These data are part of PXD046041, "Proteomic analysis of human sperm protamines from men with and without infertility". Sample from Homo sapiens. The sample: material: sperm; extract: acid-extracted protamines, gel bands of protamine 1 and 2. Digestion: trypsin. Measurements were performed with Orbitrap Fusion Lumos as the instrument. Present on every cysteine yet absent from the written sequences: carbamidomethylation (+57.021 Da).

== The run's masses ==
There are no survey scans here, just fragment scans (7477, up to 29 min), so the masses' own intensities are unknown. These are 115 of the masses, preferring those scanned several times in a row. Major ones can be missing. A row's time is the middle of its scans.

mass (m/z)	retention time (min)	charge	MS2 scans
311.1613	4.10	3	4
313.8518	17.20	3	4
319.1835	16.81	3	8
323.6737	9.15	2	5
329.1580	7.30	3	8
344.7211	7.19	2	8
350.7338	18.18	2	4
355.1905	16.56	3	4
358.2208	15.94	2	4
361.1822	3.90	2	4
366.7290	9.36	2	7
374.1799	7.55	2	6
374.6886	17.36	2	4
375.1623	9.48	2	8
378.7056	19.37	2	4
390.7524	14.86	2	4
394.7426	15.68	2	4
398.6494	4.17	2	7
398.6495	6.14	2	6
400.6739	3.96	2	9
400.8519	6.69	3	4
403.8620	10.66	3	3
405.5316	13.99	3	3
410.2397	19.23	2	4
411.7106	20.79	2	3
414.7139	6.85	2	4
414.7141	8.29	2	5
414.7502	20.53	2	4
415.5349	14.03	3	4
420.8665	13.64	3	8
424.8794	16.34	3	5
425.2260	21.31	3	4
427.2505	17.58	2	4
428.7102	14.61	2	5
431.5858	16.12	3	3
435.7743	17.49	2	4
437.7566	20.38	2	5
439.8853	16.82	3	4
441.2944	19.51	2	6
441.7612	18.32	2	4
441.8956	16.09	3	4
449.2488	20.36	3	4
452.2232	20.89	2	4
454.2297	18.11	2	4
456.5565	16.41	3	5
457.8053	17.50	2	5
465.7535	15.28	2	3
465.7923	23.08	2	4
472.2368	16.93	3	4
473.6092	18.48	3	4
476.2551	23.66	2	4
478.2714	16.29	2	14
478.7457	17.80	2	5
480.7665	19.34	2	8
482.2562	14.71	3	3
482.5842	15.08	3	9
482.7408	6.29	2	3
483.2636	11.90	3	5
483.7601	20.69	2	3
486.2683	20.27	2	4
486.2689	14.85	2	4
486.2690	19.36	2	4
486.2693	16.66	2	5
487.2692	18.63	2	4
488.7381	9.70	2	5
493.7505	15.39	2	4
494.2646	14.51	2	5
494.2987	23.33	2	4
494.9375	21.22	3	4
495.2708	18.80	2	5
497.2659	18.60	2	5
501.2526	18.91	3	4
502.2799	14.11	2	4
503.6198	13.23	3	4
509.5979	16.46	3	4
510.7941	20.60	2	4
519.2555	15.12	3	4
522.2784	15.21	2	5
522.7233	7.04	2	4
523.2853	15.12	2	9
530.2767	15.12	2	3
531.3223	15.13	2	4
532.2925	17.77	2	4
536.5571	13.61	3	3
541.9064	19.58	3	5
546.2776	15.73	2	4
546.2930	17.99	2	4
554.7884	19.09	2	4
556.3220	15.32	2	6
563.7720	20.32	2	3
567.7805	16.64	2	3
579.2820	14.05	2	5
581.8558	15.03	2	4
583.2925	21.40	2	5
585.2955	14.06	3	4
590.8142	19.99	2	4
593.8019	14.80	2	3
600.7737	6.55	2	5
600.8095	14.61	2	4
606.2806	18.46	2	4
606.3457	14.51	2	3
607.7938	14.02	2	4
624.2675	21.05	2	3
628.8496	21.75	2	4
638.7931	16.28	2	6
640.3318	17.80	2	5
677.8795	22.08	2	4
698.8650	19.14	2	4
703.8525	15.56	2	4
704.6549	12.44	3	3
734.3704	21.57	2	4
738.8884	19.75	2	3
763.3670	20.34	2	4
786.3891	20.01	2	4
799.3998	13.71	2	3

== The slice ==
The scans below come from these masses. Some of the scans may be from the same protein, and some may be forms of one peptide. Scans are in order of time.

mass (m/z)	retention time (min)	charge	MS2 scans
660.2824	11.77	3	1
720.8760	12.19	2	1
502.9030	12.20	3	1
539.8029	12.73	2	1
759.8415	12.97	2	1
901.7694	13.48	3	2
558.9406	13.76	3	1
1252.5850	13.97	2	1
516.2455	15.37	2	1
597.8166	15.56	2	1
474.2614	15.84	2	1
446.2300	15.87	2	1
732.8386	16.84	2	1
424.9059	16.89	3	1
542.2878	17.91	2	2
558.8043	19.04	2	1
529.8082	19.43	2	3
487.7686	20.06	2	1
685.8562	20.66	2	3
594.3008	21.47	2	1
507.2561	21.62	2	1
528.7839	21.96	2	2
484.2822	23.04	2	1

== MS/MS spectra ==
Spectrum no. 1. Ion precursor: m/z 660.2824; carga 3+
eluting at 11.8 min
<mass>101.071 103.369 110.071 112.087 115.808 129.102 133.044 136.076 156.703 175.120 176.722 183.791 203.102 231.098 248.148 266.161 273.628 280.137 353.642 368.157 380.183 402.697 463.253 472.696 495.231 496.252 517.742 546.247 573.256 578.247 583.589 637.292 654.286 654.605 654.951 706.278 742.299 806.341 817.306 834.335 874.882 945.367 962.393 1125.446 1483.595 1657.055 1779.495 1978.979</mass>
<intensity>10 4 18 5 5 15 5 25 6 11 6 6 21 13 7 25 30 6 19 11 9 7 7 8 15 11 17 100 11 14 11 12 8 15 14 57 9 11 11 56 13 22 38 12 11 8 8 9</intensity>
Peptide: TEHKPCTYQQCPCNR (confidence 99%)
From: Protein MENT (MENT, Q9BUN1)
Fragment assignments: 175.120 is y1 | 546.247 is y4 | 273.628 is y4++ | 706.278 is y5 | 353.642 is y5++ | 834.335 is y6 | 962.393 is y7 | 1125.446 is y8 | 1483.595 is y11 | 742.299 is y11++ | 806.341 is y12++ | 874.882 is y13++ | 583.589 is y13+++ | 231.098 is b2 | 368.157 is b3 | 496.252 is b4 | 573.256 is b9++ | 637.292 is b10++ | 817.306 is y6-NH3 | 945.367 is y7-NH3 | 203.102 is a2 | 654.286 is parent-H2O+++ | 654.605 is parent-NH3+++ | 266.161 is internal HK | 101.071 is imm Q | 110.071 is imm H | 112.087 is imm R-NH3 | 133.044 is imm C(cam) | 136.076 is imm Y

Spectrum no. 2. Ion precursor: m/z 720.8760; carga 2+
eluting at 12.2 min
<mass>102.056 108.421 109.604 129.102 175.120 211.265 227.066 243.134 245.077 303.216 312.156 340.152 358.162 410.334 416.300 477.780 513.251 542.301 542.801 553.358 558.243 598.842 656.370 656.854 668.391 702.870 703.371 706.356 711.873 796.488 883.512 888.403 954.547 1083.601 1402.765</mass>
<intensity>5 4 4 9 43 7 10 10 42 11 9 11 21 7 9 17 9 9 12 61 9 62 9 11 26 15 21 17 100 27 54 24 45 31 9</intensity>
Peptide: EDIEASKDHLKR (confidence 99%)
From: Sperm equatorial segment protein 1 (SPESP1, Q6UW49)
Fragment assignments: 175.120 is y1 | 303.216 is y2 | 416.300 is y3 | 553.358 is y4 | 668.391 is y5 | 796.488 is y6 | 883.512 is y7 | 954.547 is y8 | 477.780 is y8++ | 1083.601 is y9 | 542.301 is y9++ | 598.842 is y10++ | 245.077 is b2 | 358.162 is b3 | 558.243 is b5 | 888.403 is b8 | 227.066 is b2-H2O | 340.152 is b3-H2O | 102.056 is a1 | 711.873 is parent-H2O++ | 243.134 is internal IE

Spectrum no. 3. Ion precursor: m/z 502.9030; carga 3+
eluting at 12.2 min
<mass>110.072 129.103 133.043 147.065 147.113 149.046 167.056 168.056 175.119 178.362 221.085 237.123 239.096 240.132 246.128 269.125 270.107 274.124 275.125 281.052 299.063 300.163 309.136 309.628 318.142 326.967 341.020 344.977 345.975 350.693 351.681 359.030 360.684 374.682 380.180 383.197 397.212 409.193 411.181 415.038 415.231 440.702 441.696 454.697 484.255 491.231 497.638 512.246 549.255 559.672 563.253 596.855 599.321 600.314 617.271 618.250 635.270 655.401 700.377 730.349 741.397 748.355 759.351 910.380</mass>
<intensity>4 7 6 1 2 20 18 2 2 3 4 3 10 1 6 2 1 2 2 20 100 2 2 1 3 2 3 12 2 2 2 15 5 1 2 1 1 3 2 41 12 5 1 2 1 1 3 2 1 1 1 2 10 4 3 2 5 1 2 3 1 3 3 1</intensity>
Peptide: CLHHSICPSPGNK (confidence 99%)
From: A-kinase anchor protein 4 (AKAP4, Q5JQC9)
Fragment assignments: 147.113 is y1 | 415.231 is y4 | 599.321 is y6 | 300.163 is y6++ | 759.351 is y7 | 380.180 is y7++ | 274.124 is b2 | 411.181 is b3 | 635.270 is b5 | 318.142 is b5++ | 748.355 is b6 | 374.682 is b6++ | 454.697 is b7++ | 129.103 is y1-H2O | 484.255 is y5-H2O | 617.271 is b5-H2O | 309.136 is b5-H2O++ | 730.349 is b6-H2O | 133.043 is a1 | 246.128 is a2 | 110.072 is imm H

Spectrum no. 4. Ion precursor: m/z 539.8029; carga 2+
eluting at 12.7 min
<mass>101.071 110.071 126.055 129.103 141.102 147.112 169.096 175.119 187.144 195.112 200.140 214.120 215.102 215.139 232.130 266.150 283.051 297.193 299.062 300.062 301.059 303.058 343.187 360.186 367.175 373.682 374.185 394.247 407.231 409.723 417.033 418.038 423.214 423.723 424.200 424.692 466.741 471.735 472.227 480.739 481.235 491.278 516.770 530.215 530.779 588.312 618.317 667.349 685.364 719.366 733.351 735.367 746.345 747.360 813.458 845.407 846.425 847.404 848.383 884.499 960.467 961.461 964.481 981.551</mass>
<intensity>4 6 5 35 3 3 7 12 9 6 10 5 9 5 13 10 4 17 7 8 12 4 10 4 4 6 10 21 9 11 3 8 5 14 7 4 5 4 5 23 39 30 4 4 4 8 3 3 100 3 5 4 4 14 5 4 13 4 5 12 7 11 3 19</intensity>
Peptide: PPAKPPSTQR (confidence 99%)
From: A-kinase anchor protein 4 (AKAP4, Q5JQC9)
Fragment assignments: 175.119 is y1 | 588.312 is y5 | 685.364 is y6 | 343.187 is y6++ | 813.458 is y7 | 407.231 is y7++ | 884.499 is y8 | 981.551 is y9 | 491.278 is y9++ | 195.112 is b2 | 266.150 is b3 | 394.247 is b4 | 667.349 is y6-H2O | 297.193 is internal PAK | 101.071 is imm Q

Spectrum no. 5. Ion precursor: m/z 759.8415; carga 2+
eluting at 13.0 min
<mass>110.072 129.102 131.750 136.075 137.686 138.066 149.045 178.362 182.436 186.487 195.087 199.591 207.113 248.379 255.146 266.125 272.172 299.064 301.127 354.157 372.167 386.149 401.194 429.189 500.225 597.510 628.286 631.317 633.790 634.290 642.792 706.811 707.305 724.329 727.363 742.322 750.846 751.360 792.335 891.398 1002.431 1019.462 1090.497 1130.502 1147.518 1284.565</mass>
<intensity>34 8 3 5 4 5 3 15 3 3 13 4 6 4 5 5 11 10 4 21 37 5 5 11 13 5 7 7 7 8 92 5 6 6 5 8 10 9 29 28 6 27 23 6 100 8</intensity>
Peptide: AYHGAQVCSGTN[+0.9840]PR (confidence 60%) / anything else (confidence 40%)
From: Uncharacterized protein SPEM3 (SPEM3, A0A1B0GUW6), if the peptide is right
Fragment assignments: 272.172 is y2 | 792.335 is y7 | 891.398 is y8 | 1019.462 is y9 | 1090.497 is y10 | 1147.518 is y11 | 1284.565 is y12 | 642.792 is y12++ | 724.329 is y13++ | 372.167 is b3 | 429.189 is b4 | 500.225 is b5 | 628.286 is b6 | 727.363 is b7 | 255.146 is y2-NH3 | 1002.431 is y9-NH3 | 1130.502 is y11-NH3 | 633.790 is y12-H2O++ | 354.157 is b3-H2O | 207.113 is a2 | 401.194 is a4 | 750.846 is parent-H2O++ | 195.087 is internal HG | 266.125 is internal HGA | 110.072 is imm H | 136.075 is imm Y | 634.290 is y12-H2O++ isotope

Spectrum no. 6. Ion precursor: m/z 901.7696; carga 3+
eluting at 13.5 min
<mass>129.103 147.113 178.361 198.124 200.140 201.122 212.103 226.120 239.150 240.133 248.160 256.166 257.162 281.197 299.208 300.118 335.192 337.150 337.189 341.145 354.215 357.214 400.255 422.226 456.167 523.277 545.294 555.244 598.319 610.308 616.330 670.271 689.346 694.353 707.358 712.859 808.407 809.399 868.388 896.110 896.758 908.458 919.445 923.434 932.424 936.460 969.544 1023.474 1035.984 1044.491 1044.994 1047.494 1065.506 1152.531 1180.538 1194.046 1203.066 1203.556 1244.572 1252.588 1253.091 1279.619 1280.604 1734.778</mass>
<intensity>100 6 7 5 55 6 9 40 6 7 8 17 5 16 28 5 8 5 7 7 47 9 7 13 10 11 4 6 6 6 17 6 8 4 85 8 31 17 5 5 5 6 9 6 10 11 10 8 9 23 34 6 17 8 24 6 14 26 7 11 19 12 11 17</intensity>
Peptide: AKVTSEPQKPNEDVDEQTPSTSSTK (confidence 99%)
From: Uncharacterized protein CXorf51A (CXorf51A, A0A1B0GTR3)
Fragment assignments: 147.113 is y1 | 248.160 is y2 | 335.192 is y3 | 422.226 is y4 | 523.277 is y5 | 610.308 is y6 | 707.358 is y7 | 808.407 is y8 | 936.460 is y9 | 1065.506 is y10 | 1180.538 is y11 | 1279.619 is y12 | 1734.778 is y16 | 1044.491 is y19++ | 1152.531 is y21++ | 1203.066 is y22++ | 1252.588 is y23++ | 200.140 is b2 | 299.208 is b3 | 400.255 is b4 | 616.330 is b6 | 969.544 is b9 | 712.859 is b13++ | 1047.494 is b19++ | 129.103 is y1-H2O | 689.346 is y7-H2O | 919.445 is y9-NH3 | 923.434 is y17-NH3++ | 1035.984 is y19-NH3++ | 1194.046 is y22-H2O++ | 281.197 is b3-H2O | 598.319 is b6-H2O | 896.110 is parent-NH3+++ | 198.124 is internal PQ-CO | 201.122 is internal VT | 212.103 is internal PN | 226.120 is internal PQ | 257.162 is internal QK | 341.145 is internal PNE | 354.215 is internal PQK | 555.244 is internal PNEDV | 670.271 is internal PNEDVD | 694.353 is internal PQKPNE | 1044.994 is y19++ isotope | 1253.091 is y23++ isotope

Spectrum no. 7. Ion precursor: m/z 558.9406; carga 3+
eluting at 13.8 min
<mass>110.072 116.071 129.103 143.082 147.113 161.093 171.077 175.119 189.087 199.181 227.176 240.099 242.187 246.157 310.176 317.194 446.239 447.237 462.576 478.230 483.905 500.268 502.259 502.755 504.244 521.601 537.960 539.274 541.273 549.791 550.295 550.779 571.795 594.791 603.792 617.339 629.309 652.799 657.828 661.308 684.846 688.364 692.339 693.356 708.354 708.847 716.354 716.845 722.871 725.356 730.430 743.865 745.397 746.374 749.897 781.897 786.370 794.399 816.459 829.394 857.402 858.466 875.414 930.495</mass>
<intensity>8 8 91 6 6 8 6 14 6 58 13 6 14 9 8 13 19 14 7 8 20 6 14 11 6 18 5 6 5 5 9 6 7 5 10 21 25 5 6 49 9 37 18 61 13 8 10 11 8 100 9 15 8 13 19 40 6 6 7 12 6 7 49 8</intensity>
Peptide: STATDLEKHPYEQR (confidence 90%)
From: High mobility group protein B4 (HMGB4, Q8WW32)
Fragment assignments: 175.119 is y1 | 692.339 is y5 | 829.394 is y6 | 657.828 is y10++ | 708.354 is y11++ | 743.865 is y12++ | 794.399 is y13++ | 189.087 is b2 | 171.077 is b2-H2O | 161.093 is a2 | 110.072 is imm H

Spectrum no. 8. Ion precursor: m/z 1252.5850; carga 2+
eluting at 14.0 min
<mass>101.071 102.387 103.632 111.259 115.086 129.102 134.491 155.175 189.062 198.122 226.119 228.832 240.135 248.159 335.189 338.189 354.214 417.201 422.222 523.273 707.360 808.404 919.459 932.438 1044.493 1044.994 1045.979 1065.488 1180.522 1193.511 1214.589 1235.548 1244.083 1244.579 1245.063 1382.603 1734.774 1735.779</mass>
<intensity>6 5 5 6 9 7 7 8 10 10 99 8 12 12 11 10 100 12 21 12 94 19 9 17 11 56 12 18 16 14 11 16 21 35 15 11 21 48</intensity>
Against scan 6, this peptide measures about 199.13 Da lighter. Shared peaks include scan 6's y4, y5, y7, y8, y10, y11, y16 and y19++. Shifted by that mass: scan 6's b6 to 417.201 (b4 here).
Peptide: VTSEPQKPNEDVDEQTPSTSSTK (confidence 90%)
From: Uncharacterized protein CXorf51A (CXorf51A, A0A1B0GTR3)
Fragment assignments: 248.159 is y2 | 335.189 is y3 | 422.222 is y4 | 523.273 is y5 | 707.360 is y7 | 808.404 is y8 | 1065.488 is y10 | 1180.522 is y11 | 1734.774 is y16 | 1044.493 is y19++ | 417.201 is b4 | 129.102 is y1-H2O | 1244.083 is parent-NH3++ | 354.214 is internal PQK | 101.071 is imm Q | 1244.579 is parent-NH3++ isotope

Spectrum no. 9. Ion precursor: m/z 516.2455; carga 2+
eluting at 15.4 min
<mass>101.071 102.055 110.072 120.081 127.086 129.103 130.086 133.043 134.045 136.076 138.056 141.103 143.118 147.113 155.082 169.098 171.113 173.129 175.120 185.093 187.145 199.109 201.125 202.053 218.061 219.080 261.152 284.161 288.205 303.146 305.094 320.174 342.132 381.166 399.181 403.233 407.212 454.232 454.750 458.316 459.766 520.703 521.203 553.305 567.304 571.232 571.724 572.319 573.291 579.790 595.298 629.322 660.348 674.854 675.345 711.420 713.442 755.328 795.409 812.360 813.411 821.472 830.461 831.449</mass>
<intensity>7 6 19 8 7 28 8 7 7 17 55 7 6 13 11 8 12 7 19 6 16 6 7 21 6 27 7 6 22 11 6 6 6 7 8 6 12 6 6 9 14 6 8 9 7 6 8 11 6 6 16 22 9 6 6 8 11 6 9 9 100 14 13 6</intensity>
Peptide: AM[+15.9949]PSPEDLR (confidence 99%)
From: Protein MENT (MENT, Q9BUN1)
Fragment assignments: 175.120 is y1 | 288.205 is y2 | 403.233 is y3 | 629.322 is y5 | 813.411 is y7 | 407.212 is y7++ | 219.080 is b2 | 795.409 is y7-H2O | 155.082 is b2-CH4SO | 342.132 is internal PED | 102.055 is imm E

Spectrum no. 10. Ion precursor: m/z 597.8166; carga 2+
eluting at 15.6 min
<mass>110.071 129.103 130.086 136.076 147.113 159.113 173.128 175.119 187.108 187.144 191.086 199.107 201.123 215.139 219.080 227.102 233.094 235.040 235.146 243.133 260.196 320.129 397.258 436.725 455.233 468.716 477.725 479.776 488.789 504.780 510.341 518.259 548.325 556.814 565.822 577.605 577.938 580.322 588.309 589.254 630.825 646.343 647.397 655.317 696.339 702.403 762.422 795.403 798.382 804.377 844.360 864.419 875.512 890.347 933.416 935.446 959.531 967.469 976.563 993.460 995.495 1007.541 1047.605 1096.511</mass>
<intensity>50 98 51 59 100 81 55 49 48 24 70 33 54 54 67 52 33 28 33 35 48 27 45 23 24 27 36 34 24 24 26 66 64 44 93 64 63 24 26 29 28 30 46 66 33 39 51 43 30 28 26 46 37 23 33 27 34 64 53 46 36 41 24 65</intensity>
Peptide: M[+15.9949]ATLDHLHLK (confidence 99%)
From: Testis-specific serine kinase substrate (TSKS, Q9UJT2)
Fragment assignments: 147.113 is y1 | 260.196 is y2 | 397.258 is y3 | 510.341 is y4 | 647.397 is y5 | 762.422 is y6 | 875.512 is y7 | 976.563 is y8 | 488.789 is y8++ | 1047.605 is y9 | 219.080 is b2 | 320.129 is b3 | 798.382 is b7 | 935.446 is b8 | 129.103 is y1-H2O | 130.086 is y1-NH3 | 959.531 is y8-NH3 | 479.776 is y8-H2O++ | 191.086 is a2 | 565.822 is parent-CH4SO++ | 110.071 is imm H

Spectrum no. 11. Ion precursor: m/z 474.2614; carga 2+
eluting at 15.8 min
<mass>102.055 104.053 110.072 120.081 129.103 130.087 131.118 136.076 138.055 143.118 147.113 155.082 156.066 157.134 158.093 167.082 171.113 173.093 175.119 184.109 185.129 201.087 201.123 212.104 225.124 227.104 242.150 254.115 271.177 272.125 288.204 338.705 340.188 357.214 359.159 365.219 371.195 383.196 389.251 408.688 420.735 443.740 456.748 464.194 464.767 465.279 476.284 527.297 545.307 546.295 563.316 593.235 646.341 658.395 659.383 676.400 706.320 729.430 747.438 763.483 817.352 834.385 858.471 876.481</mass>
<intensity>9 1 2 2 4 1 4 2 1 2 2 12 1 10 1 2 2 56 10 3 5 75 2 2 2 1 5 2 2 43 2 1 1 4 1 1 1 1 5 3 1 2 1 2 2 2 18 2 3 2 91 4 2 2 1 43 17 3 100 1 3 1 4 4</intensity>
Peptide: AEALSSTLR (confidence 99%)
From: Testis-specific serine kinase substrate (TSKS, Q9UJT2)
Fragment assignments: 175.119 is y1 | 288.204 is y2 | 389.251 is y3 | 476.284 is y4 | 563.316 is y5 | 676.400 is y6 | 338.705 is y6++ | 747.438 is y7 | 876.481 is y8 | 201.087 is b2 | 272.125 is b3 | 158.093 is y1-NH3 | 271.177 is y2-NH3 | 545.307 is y5-H2O | 546.295 is y5-NH3 | 658.395 is y6-H2O | 729.430 is y7-H2O | 365.219 is y7-H2O++ | 858.471 is y8-H2O | 254.115 is b3-H2O | 173.093 is a2 | 157.134 is internal AL-CO | 185.129 is internal AL | 201.123 is internal LS | 102.055 is imm E

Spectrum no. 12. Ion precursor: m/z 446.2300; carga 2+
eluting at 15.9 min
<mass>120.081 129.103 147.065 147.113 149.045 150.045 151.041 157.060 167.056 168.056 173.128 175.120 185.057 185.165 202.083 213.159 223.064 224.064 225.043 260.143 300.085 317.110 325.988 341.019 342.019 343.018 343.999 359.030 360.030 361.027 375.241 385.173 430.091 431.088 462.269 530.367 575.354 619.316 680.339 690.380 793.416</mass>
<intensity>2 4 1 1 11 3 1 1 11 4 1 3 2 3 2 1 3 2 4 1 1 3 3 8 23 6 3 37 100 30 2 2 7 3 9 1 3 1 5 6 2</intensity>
Peptide: SNDLSSLR (confidence 80%) / anything else (confidence 20%)
From: Sperm acrosome-associated protein 9 (SPACA9, Q96E40), if the peptide is right
Fragment assignments: 175.120 is y1 | 375.241 is y3 | 462.269 is y4 | 575.354 is y5 | 690.380 is y6 | 202.083 is b2 | 317.110 is b3 | 185.057 is b2-NH3 | 300.085 is b3-NH3

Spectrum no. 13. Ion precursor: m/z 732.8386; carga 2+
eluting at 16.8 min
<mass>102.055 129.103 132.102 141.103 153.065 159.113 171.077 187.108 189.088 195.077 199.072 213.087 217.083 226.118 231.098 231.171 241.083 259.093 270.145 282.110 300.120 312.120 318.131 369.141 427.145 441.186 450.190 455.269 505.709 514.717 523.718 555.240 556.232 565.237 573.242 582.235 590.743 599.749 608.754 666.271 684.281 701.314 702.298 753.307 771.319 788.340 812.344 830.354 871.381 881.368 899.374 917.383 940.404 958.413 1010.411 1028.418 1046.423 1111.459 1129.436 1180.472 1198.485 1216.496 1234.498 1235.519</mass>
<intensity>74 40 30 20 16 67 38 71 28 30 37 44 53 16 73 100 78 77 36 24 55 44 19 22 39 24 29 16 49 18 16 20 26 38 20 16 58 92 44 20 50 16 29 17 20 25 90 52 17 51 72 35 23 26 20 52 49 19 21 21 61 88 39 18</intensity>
Peptide: EEADKEQSETSVL (confidence 99%)
From: Uncharacterized protein CXorf51A (CXorf51A, A0A1B0GTR3)
Fragment assignments: 132.102 is y1 | 231.171 is y2 | 259.093 is b2 | 702.298 is b6 | 830.354 is b7 | 917.383 is b8 | 1046.423 is b9 | 523.718 is b9++ | 1234.498 is b11 | 241.083 is b2-H2O | 312.120 is b3-H2O | 427.145 is b4-H2O | 555.240 is b5-H2O | 556.232 is b5-NH3 | 684.281 is b6-H2O | 812.344 is b7-H2O | 899.374 is b8-H2O | 450.190 is b8-H2O++ | 1028.418 is b9-H2O | 514.717 is b9-H2O++ | 565.237 is b10-H2O++ | 1216.496 is b11-H2O | 608.754 is b11-H2O++ | 102.055 is a1 | 231.098 is a2 | 159.113 is internal SV-CO | 171.077 is internal TS-H2O | 187.108 is internal SV | 189.088 is internal TS | 199.072 is internal SE-H2O | 217.083 is internal SE | 300.120 is internal SET-H2O | 318.131 is internal SET

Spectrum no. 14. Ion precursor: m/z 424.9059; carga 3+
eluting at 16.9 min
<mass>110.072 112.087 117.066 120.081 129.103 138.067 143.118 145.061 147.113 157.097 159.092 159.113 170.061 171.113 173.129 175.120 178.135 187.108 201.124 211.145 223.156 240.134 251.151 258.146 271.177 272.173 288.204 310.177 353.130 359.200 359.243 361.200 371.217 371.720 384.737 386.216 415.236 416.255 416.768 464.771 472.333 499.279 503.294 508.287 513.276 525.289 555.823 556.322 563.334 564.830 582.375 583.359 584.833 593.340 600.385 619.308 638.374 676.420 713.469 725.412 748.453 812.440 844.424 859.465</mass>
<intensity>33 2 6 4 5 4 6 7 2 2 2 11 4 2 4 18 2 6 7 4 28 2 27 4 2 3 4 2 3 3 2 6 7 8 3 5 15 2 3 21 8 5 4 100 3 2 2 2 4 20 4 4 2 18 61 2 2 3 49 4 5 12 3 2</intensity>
Peptide: SGLSVSSLRPNR (confidence 99%)
From: Isoform 2 of Elongation factor 1-delta (EEF1D, P29692-2)
Fragment assignments: 175.120 is y1 | 386.216 is y3 | 371.720 is y6++ | 415.236 is y7++ | 464.771 is y8++ | 508.287 is y9++ | 564.830 is y10++ | 593.340 is y11++ | 145.061 is b2 | 258.146 is b3 | 525.289 is y4-NH3 | 638.374 is y5-NH3 | 725.412 is y6-NH3 | 812.440 is y7-NH3 | 499.279 is y9-H2O++ | 555.823 is y10-H2O++ | 584.833 is y11-NH3++ | 240.134 is b3-H2O | 117.066 is a2 | 143.118 is internal GL-CO | 159.113 is internal SV-CO | 171.113 is internal GL | 173.129 is internal LS-CO | 187.108 is internal SV | 201.124 is internal LS | 112.087 is imm R-NH3 | 556.322 is y10-H2O++ isotope

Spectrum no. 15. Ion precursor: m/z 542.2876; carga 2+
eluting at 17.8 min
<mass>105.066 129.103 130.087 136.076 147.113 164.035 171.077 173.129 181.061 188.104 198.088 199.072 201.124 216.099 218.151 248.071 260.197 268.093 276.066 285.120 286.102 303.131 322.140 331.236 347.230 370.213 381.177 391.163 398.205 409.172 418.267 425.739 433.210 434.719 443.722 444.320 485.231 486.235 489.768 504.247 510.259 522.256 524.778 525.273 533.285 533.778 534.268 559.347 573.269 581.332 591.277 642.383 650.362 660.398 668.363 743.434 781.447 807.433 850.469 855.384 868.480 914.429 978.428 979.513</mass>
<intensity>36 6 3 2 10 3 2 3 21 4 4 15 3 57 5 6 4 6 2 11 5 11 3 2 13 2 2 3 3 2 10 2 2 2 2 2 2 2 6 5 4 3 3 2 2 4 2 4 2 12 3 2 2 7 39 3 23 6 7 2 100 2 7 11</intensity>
Peptide: SQSLSYASLK (confidence 99%)
From: A-kinase anchor protein 4 (AKAP4, Q5JQC9)
Fragment assignments: 147.113 is y1 | 260.197 is y2 | 347.230 is y3 | 418.267 is y4 | 581.332 is y5 | 668.363 is y6 | 781.447 is y7 | 868.480 is y8 | 216.099 is b2 | 303.131 is b3 | 129.103 is y1-H2O | 130.087 is y1-NH3 | 850.469 is y8-H2O | 425.739 is y8-H2O++ | 979.513 is y9-NH3 | 489.768 is y9-H2O++ | 198.088 is b2-H2O | 199.072 is b2-NH3 | 285.120 is b3-H2O | 286.102 is b3-NH3 | 398.205 is b4-H2O | 188.104 is a2 | 533.285 is parent-H2O++ | 533.778 is parent-NH3++ | 173.129 is internal SL-CO | 201.124 is internal SL | 322.140 is internal SYA | 409.172 is internal SYAS | 136.076 is imm Y

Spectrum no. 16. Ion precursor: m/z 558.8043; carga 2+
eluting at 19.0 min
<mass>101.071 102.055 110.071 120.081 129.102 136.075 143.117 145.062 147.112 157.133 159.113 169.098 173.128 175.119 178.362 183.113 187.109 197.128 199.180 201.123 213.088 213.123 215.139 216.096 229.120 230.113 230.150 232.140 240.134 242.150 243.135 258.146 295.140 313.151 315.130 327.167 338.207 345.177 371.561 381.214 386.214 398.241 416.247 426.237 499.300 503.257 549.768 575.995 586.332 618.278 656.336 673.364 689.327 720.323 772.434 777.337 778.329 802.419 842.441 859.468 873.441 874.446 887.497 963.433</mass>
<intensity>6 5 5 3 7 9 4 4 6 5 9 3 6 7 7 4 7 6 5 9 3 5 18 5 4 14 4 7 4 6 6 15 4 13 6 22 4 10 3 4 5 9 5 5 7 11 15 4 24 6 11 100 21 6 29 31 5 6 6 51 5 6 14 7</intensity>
Compared with scan 14, this peptide measures about 156.10 Da lighter. The peaks in common include scan 14's b2 and b3. Moved by the same mass: that scan's y3 to 230.113 (y2 here).
Peptide: SGLSVSSLRPN (confidence 99%)
From: Isoform 2 of Elongation factor 1-delta (EEF1D, P29692-2)
Fragment assignments: 230.113 is y2 | 386.214 is y3 | 499.300 is y4 | 586.332 is y5 | 673.364 is y6 | 772.434 is y7 | 859.468 is y8 | 145.062 is b2 | 258.146 is b3 | 345.177 is b4 | 887.497 is b9 | 213.088 is y2-NH3 | 656.336 is y6-NH3 | 842.441 is y8-NH3 | 240.134 is b3-H2O | 327.167 is b4-H2O | 426.237 is b5-H2O | 230.150 is a3 | 159.113 is internal SV-CO | 169.098 is internal SV-H2O | 173.128 is internal LS-CO | 183.113 is internal LS-H2O | 187.109 is internal SV | 201.123 is internal LS

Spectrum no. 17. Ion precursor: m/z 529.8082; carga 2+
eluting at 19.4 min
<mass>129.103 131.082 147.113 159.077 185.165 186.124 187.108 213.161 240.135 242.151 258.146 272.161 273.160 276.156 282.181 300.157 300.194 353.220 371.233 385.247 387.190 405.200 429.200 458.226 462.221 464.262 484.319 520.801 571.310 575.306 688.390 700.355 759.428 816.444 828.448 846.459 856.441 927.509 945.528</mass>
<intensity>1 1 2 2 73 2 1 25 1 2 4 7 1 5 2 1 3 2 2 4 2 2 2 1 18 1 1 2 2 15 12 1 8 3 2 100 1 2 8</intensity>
Peptide: LVSALIGEEK (confidence 99%)
From: A-kinase anchor protein 4 (AKAP4, Q5JQC9)
Fragment assignments: 147.113 is y1 | 276.156 is y2 | 405.200 is y3 | 462.221 is y4 | 575.306 is y5 | 688.390 is y6 | 759.428 is y7 | 846.459 is y8 | 945.528 is y9 | 213.161 is b2 | 300.194 is b3 | 371.233 is b4 | 484.319 is b5 | 129.103 is y1-H2O | 258.146 is y2-H2O | 387.190 is y3-H2O | 828.448 is y8-H2O | 464.262 is y9-H2O++ | 282.181 is b3-H2O | 353.220 is b4-H2O | 185.165 is a2 | 520.801 is parent-H2O++ | 131.082 is internal SA-CO | 159.077 is internal SA | 187.108 is internal VS | 272.161 is internal SAL | 300.157 is internal IGE | 385.247 is internal SALI | 429.200 is internal IGEE

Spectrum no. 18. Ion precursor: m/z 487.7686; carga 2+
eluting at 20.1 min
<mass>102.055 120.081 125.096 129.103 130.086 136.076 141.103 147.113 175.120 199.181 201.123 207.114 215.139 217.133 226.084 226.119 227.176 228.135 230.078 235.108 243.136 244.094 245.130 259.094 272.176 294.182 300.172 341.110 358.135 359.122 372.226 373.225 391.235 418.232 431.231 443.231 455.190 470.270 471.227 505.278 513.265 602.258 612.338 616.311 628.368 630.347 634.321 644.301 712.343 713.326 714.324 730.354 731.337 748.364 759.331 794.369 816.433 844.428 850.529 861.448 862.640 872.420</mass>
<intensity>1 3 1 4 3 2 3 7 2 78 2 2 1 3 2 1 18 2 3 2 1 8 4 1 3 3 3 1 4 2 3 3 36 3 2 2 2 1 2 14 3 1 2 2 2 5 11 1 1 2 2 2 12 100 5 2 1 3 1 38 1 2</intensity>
Peptide: LLNENPFK (confidence 99%)
From: A-kinase anchor protein 4 (AKAP4, Q5JQC9)
Fragment assignments: 147.113 is y1 | 294.182 is y2 | 391.235 is y3 | 505.278 is y4 | 634.321 is y5 | 748.364 is y6 | 861.448 is y7 | 431.231 is y7++ | 227.176 is b2 | 129.103 is y1-H2O | 130.086 is y1-NH3 | 373.225 is y3-H2O | 616.311 is y5-H2O | 730.354 is y6-H2O | 731.337 is y6-NH3 | 844.428 is y7-NH3 | 199.181 is a2 | 217.133 is internal PF-CO | 226.084 is internal NE-H2O | 228.135 is internal LN | 244.094 is internal NE | 245.130 is internal PF | 358.135 is internal NEN | 455.190 is internal NENP | 102.055 is imm E | 120.081 is imm F

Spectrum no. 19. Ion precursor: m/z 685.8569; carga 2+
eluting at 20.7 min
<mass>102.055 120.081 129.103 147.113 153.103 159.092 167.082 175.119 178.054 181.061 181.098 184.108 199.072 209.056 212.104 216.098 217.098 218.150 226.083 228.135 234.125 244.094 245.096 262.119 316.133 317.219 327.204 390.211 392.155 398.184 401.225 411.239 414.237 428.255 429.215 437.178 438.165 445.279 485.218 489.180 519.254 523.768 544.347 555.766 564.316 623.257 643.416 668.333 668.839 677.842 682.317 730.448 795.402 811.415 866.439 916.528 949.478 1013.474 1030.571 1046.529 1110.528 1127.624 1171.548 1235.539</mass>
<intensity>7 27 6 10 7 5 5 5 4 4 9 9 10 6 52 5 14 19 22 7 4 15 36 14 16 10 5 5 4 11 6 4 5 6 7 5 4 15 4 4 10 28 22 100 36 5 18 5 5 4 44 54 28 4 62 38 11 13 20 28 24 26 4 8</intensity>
Peptide: ENPNWSVVQVAK (confidence 99%)
From: High mobility group protein B4 (HMGB4, Q8WW32)
Fragment assignments: 147.113 is y1 | 218.150 is y2 | 317.219 is y3 | 445.279 is y4 | 544.347 is y5 | 643.416 is y6 | 730.448 is y7 | 916.528 is y8 | 1030.571 is y9 | 1127.624 is y10 | 564.316 is y10++ | 244.094 is b2 | 129.103 is y1-H2O | 428.255 is y4-NH3 | 226.083 is b2-H2O | 437.178 is b4-H2O | 438.165 is b4-NH3 | 623.257 is b5-H2O | 102.055 is a1 | 216.098 is a2 | 327.204 is internal VVQ | 398.184 is internal PNW | 414.237 is internal SVVQ | 485.218 is internal PNWS | 159.092 is imm W

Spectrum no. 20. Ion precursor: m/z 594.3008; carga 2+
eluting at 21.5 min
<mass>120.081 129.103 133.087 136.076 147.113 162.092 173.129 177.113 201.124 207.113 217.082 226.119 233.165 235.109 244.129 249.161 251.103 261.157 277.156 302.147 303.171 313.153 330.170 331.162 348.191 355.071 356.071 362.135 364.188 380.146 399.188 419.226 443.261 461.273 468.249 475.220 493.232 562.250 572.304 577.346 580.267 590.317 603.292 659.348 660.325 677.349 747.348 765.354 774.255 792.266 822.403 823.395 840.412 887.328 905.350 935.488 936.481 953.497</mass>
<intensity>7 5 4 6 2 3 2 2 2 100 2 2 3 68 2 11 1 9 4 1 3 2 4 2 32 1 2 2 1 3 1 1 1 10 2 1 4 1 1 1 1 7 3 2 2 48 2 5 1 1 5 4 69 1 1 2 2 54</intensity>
Peptide: SFLYSELSNK (confidence 99%)
From: A-kinase anchor protein 4 (AKAP4, Q5JQC9)
Fragment assignments: 147.113 is y1 | 261.157 is y2 | 461.273 is y4 | 590.317 is y5 | 677.349 is y6 | 953.497 is y8 | 235.109 is b2 | 348.191 is b3 | 840.412 is b7 | 129.103 is y1-H2O | 244.129 is y2-NH3 | 331.162 is y3-NH3 | 443.261 is y4-H2O | 572.304 is y5-H2O | 660.325 is y6-NH3 | 330.170 is y6-H2O++ | 935.488 is y8-H2O | 468.249 is y8-H2O++ | 822.403 is b7-H2O | 207.113 is a2 | 173.129 is internal LS-CO | 201.124 is internal LS | 217.082 is internal SE | 249.161 is internal LY-CO | 251.103 is internal YS | 277.156 is internal LY | 362.135 is internal YSE-H2O | 364.188 is internal LYS | 380.146 is internal YSE | 493.232 is internal LYSE | 120.081 is imm F | 136.076 is imm Y

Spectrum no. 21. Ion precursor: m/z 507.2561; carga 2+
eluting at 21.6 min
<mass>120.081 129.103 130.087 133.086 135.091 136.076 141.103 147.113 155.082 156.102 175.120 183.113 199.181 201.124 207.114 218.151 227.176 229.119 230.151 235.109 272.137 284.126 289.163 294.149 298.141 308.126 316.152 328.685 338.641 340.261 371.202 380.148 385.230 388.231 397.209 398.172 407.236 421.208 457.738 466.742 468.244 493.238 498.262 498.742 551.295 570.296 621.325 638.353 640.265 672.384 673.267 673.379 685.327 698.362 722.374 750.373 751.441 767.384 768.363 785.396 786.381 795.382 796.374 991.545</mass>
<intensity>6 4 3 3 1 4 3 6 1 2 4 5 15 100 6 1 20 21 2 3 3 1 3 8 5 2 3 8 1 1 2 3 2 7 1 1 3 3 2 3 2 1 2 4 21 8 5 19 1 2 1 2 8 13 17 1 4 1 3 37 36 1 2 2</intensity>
Peptide: DLSFYVNR (confidence 99%)
From: A-kinase anchor protein 4 (AKAP4, Q5JQC9)
Fragment assignments: 175.120 is y1 | 289.163 is y2 | 388.231 is y3 | 551.295 is y4 | 698.362 is y5 | 785.396 is y6 | 229.119 is b2 | 316.152 is b3 | 272.137 is y2-NH3 | 371.202 is y3-NH3 | 767.384 is y6-H2O | 768.363 is y6-NH3 | 298.141 is b3-H2O | 201.124 is a2 | 498.742 is parent-NH3++ | 207.114 is internal SF-CO | 235.109 is internal SF | 398.172 is internal SFY | 120.081 is imm F | 136.076 is imm Y

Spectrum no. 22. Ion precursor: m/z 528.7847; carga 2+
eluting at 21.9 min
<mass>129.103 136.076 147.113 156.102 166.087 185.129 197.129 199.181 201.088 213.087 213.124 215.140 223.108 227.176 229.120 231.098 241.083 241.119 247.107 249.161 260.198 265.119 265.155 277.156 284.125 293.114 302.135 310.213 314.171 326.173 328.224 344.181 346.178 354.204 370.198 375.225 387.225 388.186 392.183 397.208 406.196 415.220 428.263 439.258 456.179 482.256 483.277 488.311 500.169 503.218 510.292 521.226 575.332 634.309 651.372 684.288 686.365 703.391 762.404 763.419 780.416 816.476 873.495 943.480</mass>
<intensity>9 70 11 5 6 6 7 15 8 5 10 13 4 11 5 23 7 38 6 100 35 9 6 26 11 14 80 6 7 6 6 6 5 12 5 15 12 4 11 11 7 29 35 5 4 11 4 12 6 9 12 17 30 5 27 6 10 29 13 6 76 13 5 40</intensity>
Peptide: LYEYLDIK (confidence 99%)
From: Sperm equatorial segment protein 1 (SPESP1, Q6UW49)
Fragment assignments: 147.113 is y1 | 260.198 is y2 | 375.225 is y3 | 488.311 is y4 | 651.372 is y5 | 780.416 is y6 | 943.480 is y7 | 277.156 is b2 | 406.196 is b3 | 129.103 is y1-H2O | 762.404 is y6-H2O | 388.186 is b3-H2O | 249.161 is a2 | 229.120 is internal LD | 265.119 is internal YE-CO | 293.114 is internal YE | 392.183 is internal YLD | 456.179 is internal YEY | 521.226 is internal EYLD | 136.076 is imm Y

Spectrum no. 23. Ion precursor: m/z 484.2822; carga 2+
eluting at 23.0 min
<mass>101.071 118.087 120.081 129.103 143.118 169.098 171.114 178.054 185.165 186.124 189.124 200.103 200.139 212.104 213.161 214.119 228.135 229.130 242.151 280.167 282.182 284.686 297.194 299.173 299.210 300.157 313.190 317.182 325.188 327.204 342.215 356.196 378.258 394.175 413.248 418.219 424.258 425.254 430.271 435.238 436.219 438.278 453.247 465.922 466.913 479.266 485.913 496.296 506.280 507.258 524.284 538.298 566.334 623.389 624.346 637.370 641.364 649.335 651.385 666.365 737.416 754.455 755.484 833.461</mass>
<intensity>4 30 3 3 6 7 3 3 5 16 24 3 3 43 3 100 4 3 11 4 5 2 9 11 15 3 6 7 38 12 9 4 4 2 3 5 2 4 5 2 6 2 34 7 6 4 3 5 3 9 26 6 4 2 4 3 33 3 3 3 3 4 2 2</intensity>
Peptide: unidentified

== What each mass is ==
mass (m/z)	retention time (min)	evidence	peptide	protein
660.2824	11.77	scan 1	TEHKPCTYQQCPCNR	MENT
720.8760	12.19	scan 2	EDIEASKDHLKR	SPESP1
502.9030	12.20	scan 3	CLHHSICPSPGNK	AKAP4
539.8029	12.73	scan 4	PPAKPPSTQR	AKAP4
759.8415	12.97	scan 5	AYHGAQVCSGTN[+0.9840]PR (uncertain)	SPEM3, if the peptide is right
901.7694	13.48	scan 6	AKVTSEPQKPNEDVDEQTPSTSSTK	CXorf51A
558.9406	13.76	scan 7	STATDLEKHPYEQR	HMGB4
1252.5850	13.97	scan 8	VTSEPQKPNEDVDEQTPSTSSTK	CXorf51A
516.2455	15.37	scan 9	AM[+15.9949]PSPEDLR	MENT
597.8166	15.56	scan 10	M[+15.9949]ATLDHLHLK	TSKS
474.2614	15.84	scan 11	AEALSSTLR	TSKS
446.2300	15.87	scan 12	SNDLSSLR (uncertain)	SPACA9, if the peptide is right
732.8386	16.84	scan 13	EEADKEQSETSVL	CXorf51A
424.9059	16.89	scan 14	SGLSVSSLRPNR	EEF1D
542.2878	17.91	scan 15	SQSLSYASLK	AKAP4
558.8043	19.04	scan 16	SGLSVSSLRPN	EEF1D
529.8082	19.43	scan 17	LVSALIGEEK	AKAP4
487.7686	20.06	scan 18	LLNENPFK	AKAP4
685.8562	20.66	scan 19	ENPNWSVVQVAK	HMGB4
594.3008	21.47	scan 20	SFLYSELSNK	AKAP4
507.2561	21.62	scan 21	DLSFYVNR	AKAP4
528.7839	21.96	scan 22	LYEYLDIK	SPESP1
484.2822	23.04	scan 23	unassigned	-

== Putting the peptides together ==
- Scans 1 and 9: 2 peptides of Protein MENT (MENT, Q9BUN1). These scans cover residues 192-200 and 243-257 of its 341 residues.
- Scans 2 and 22: 2 peptides of Sperm equatorial segment protein 1 (SPESP1, Q6UW49). These scans cover residues 252-263 and 310-317 of its 350 residues.
- Scans 3, 4, 15, 17, 18, 20 and 21: 7 peptides of A-kinase anchor protein 4 (AKAP4, Q5JQC9). These scans cover residues 194-203, 216-223, 246-258, 300-309, 430-439, 443-452 and 637-644 of its 854 residues.
- Scans 6, 8 and 13: 3 peptides of Uncharacterized protein CXorf51A (CXorf51A, A0A1B0GTR3). These scans cover residues 2-26 and 96-108 of its 108 residues.
- Scans 7 and 19: 2 peptides of High mobility group protein B4 (HMGB4, Q8WW32). These scans cover residues 114-125 and 132-145 of its 186 residues.
- Scans 10 and 11: 2 peptides of Testis-specific serine kinase substrate (TSKS, Q9UJT2). These scans cover residues 512-520 and 544-553 of its 592 residues.
- Scans 14 and 16: 2 peptides of Isoform 2 of Elongation factor 1-delta (EEF1D, P29692-2). These scans cover residues 354-365 of its 647 residues.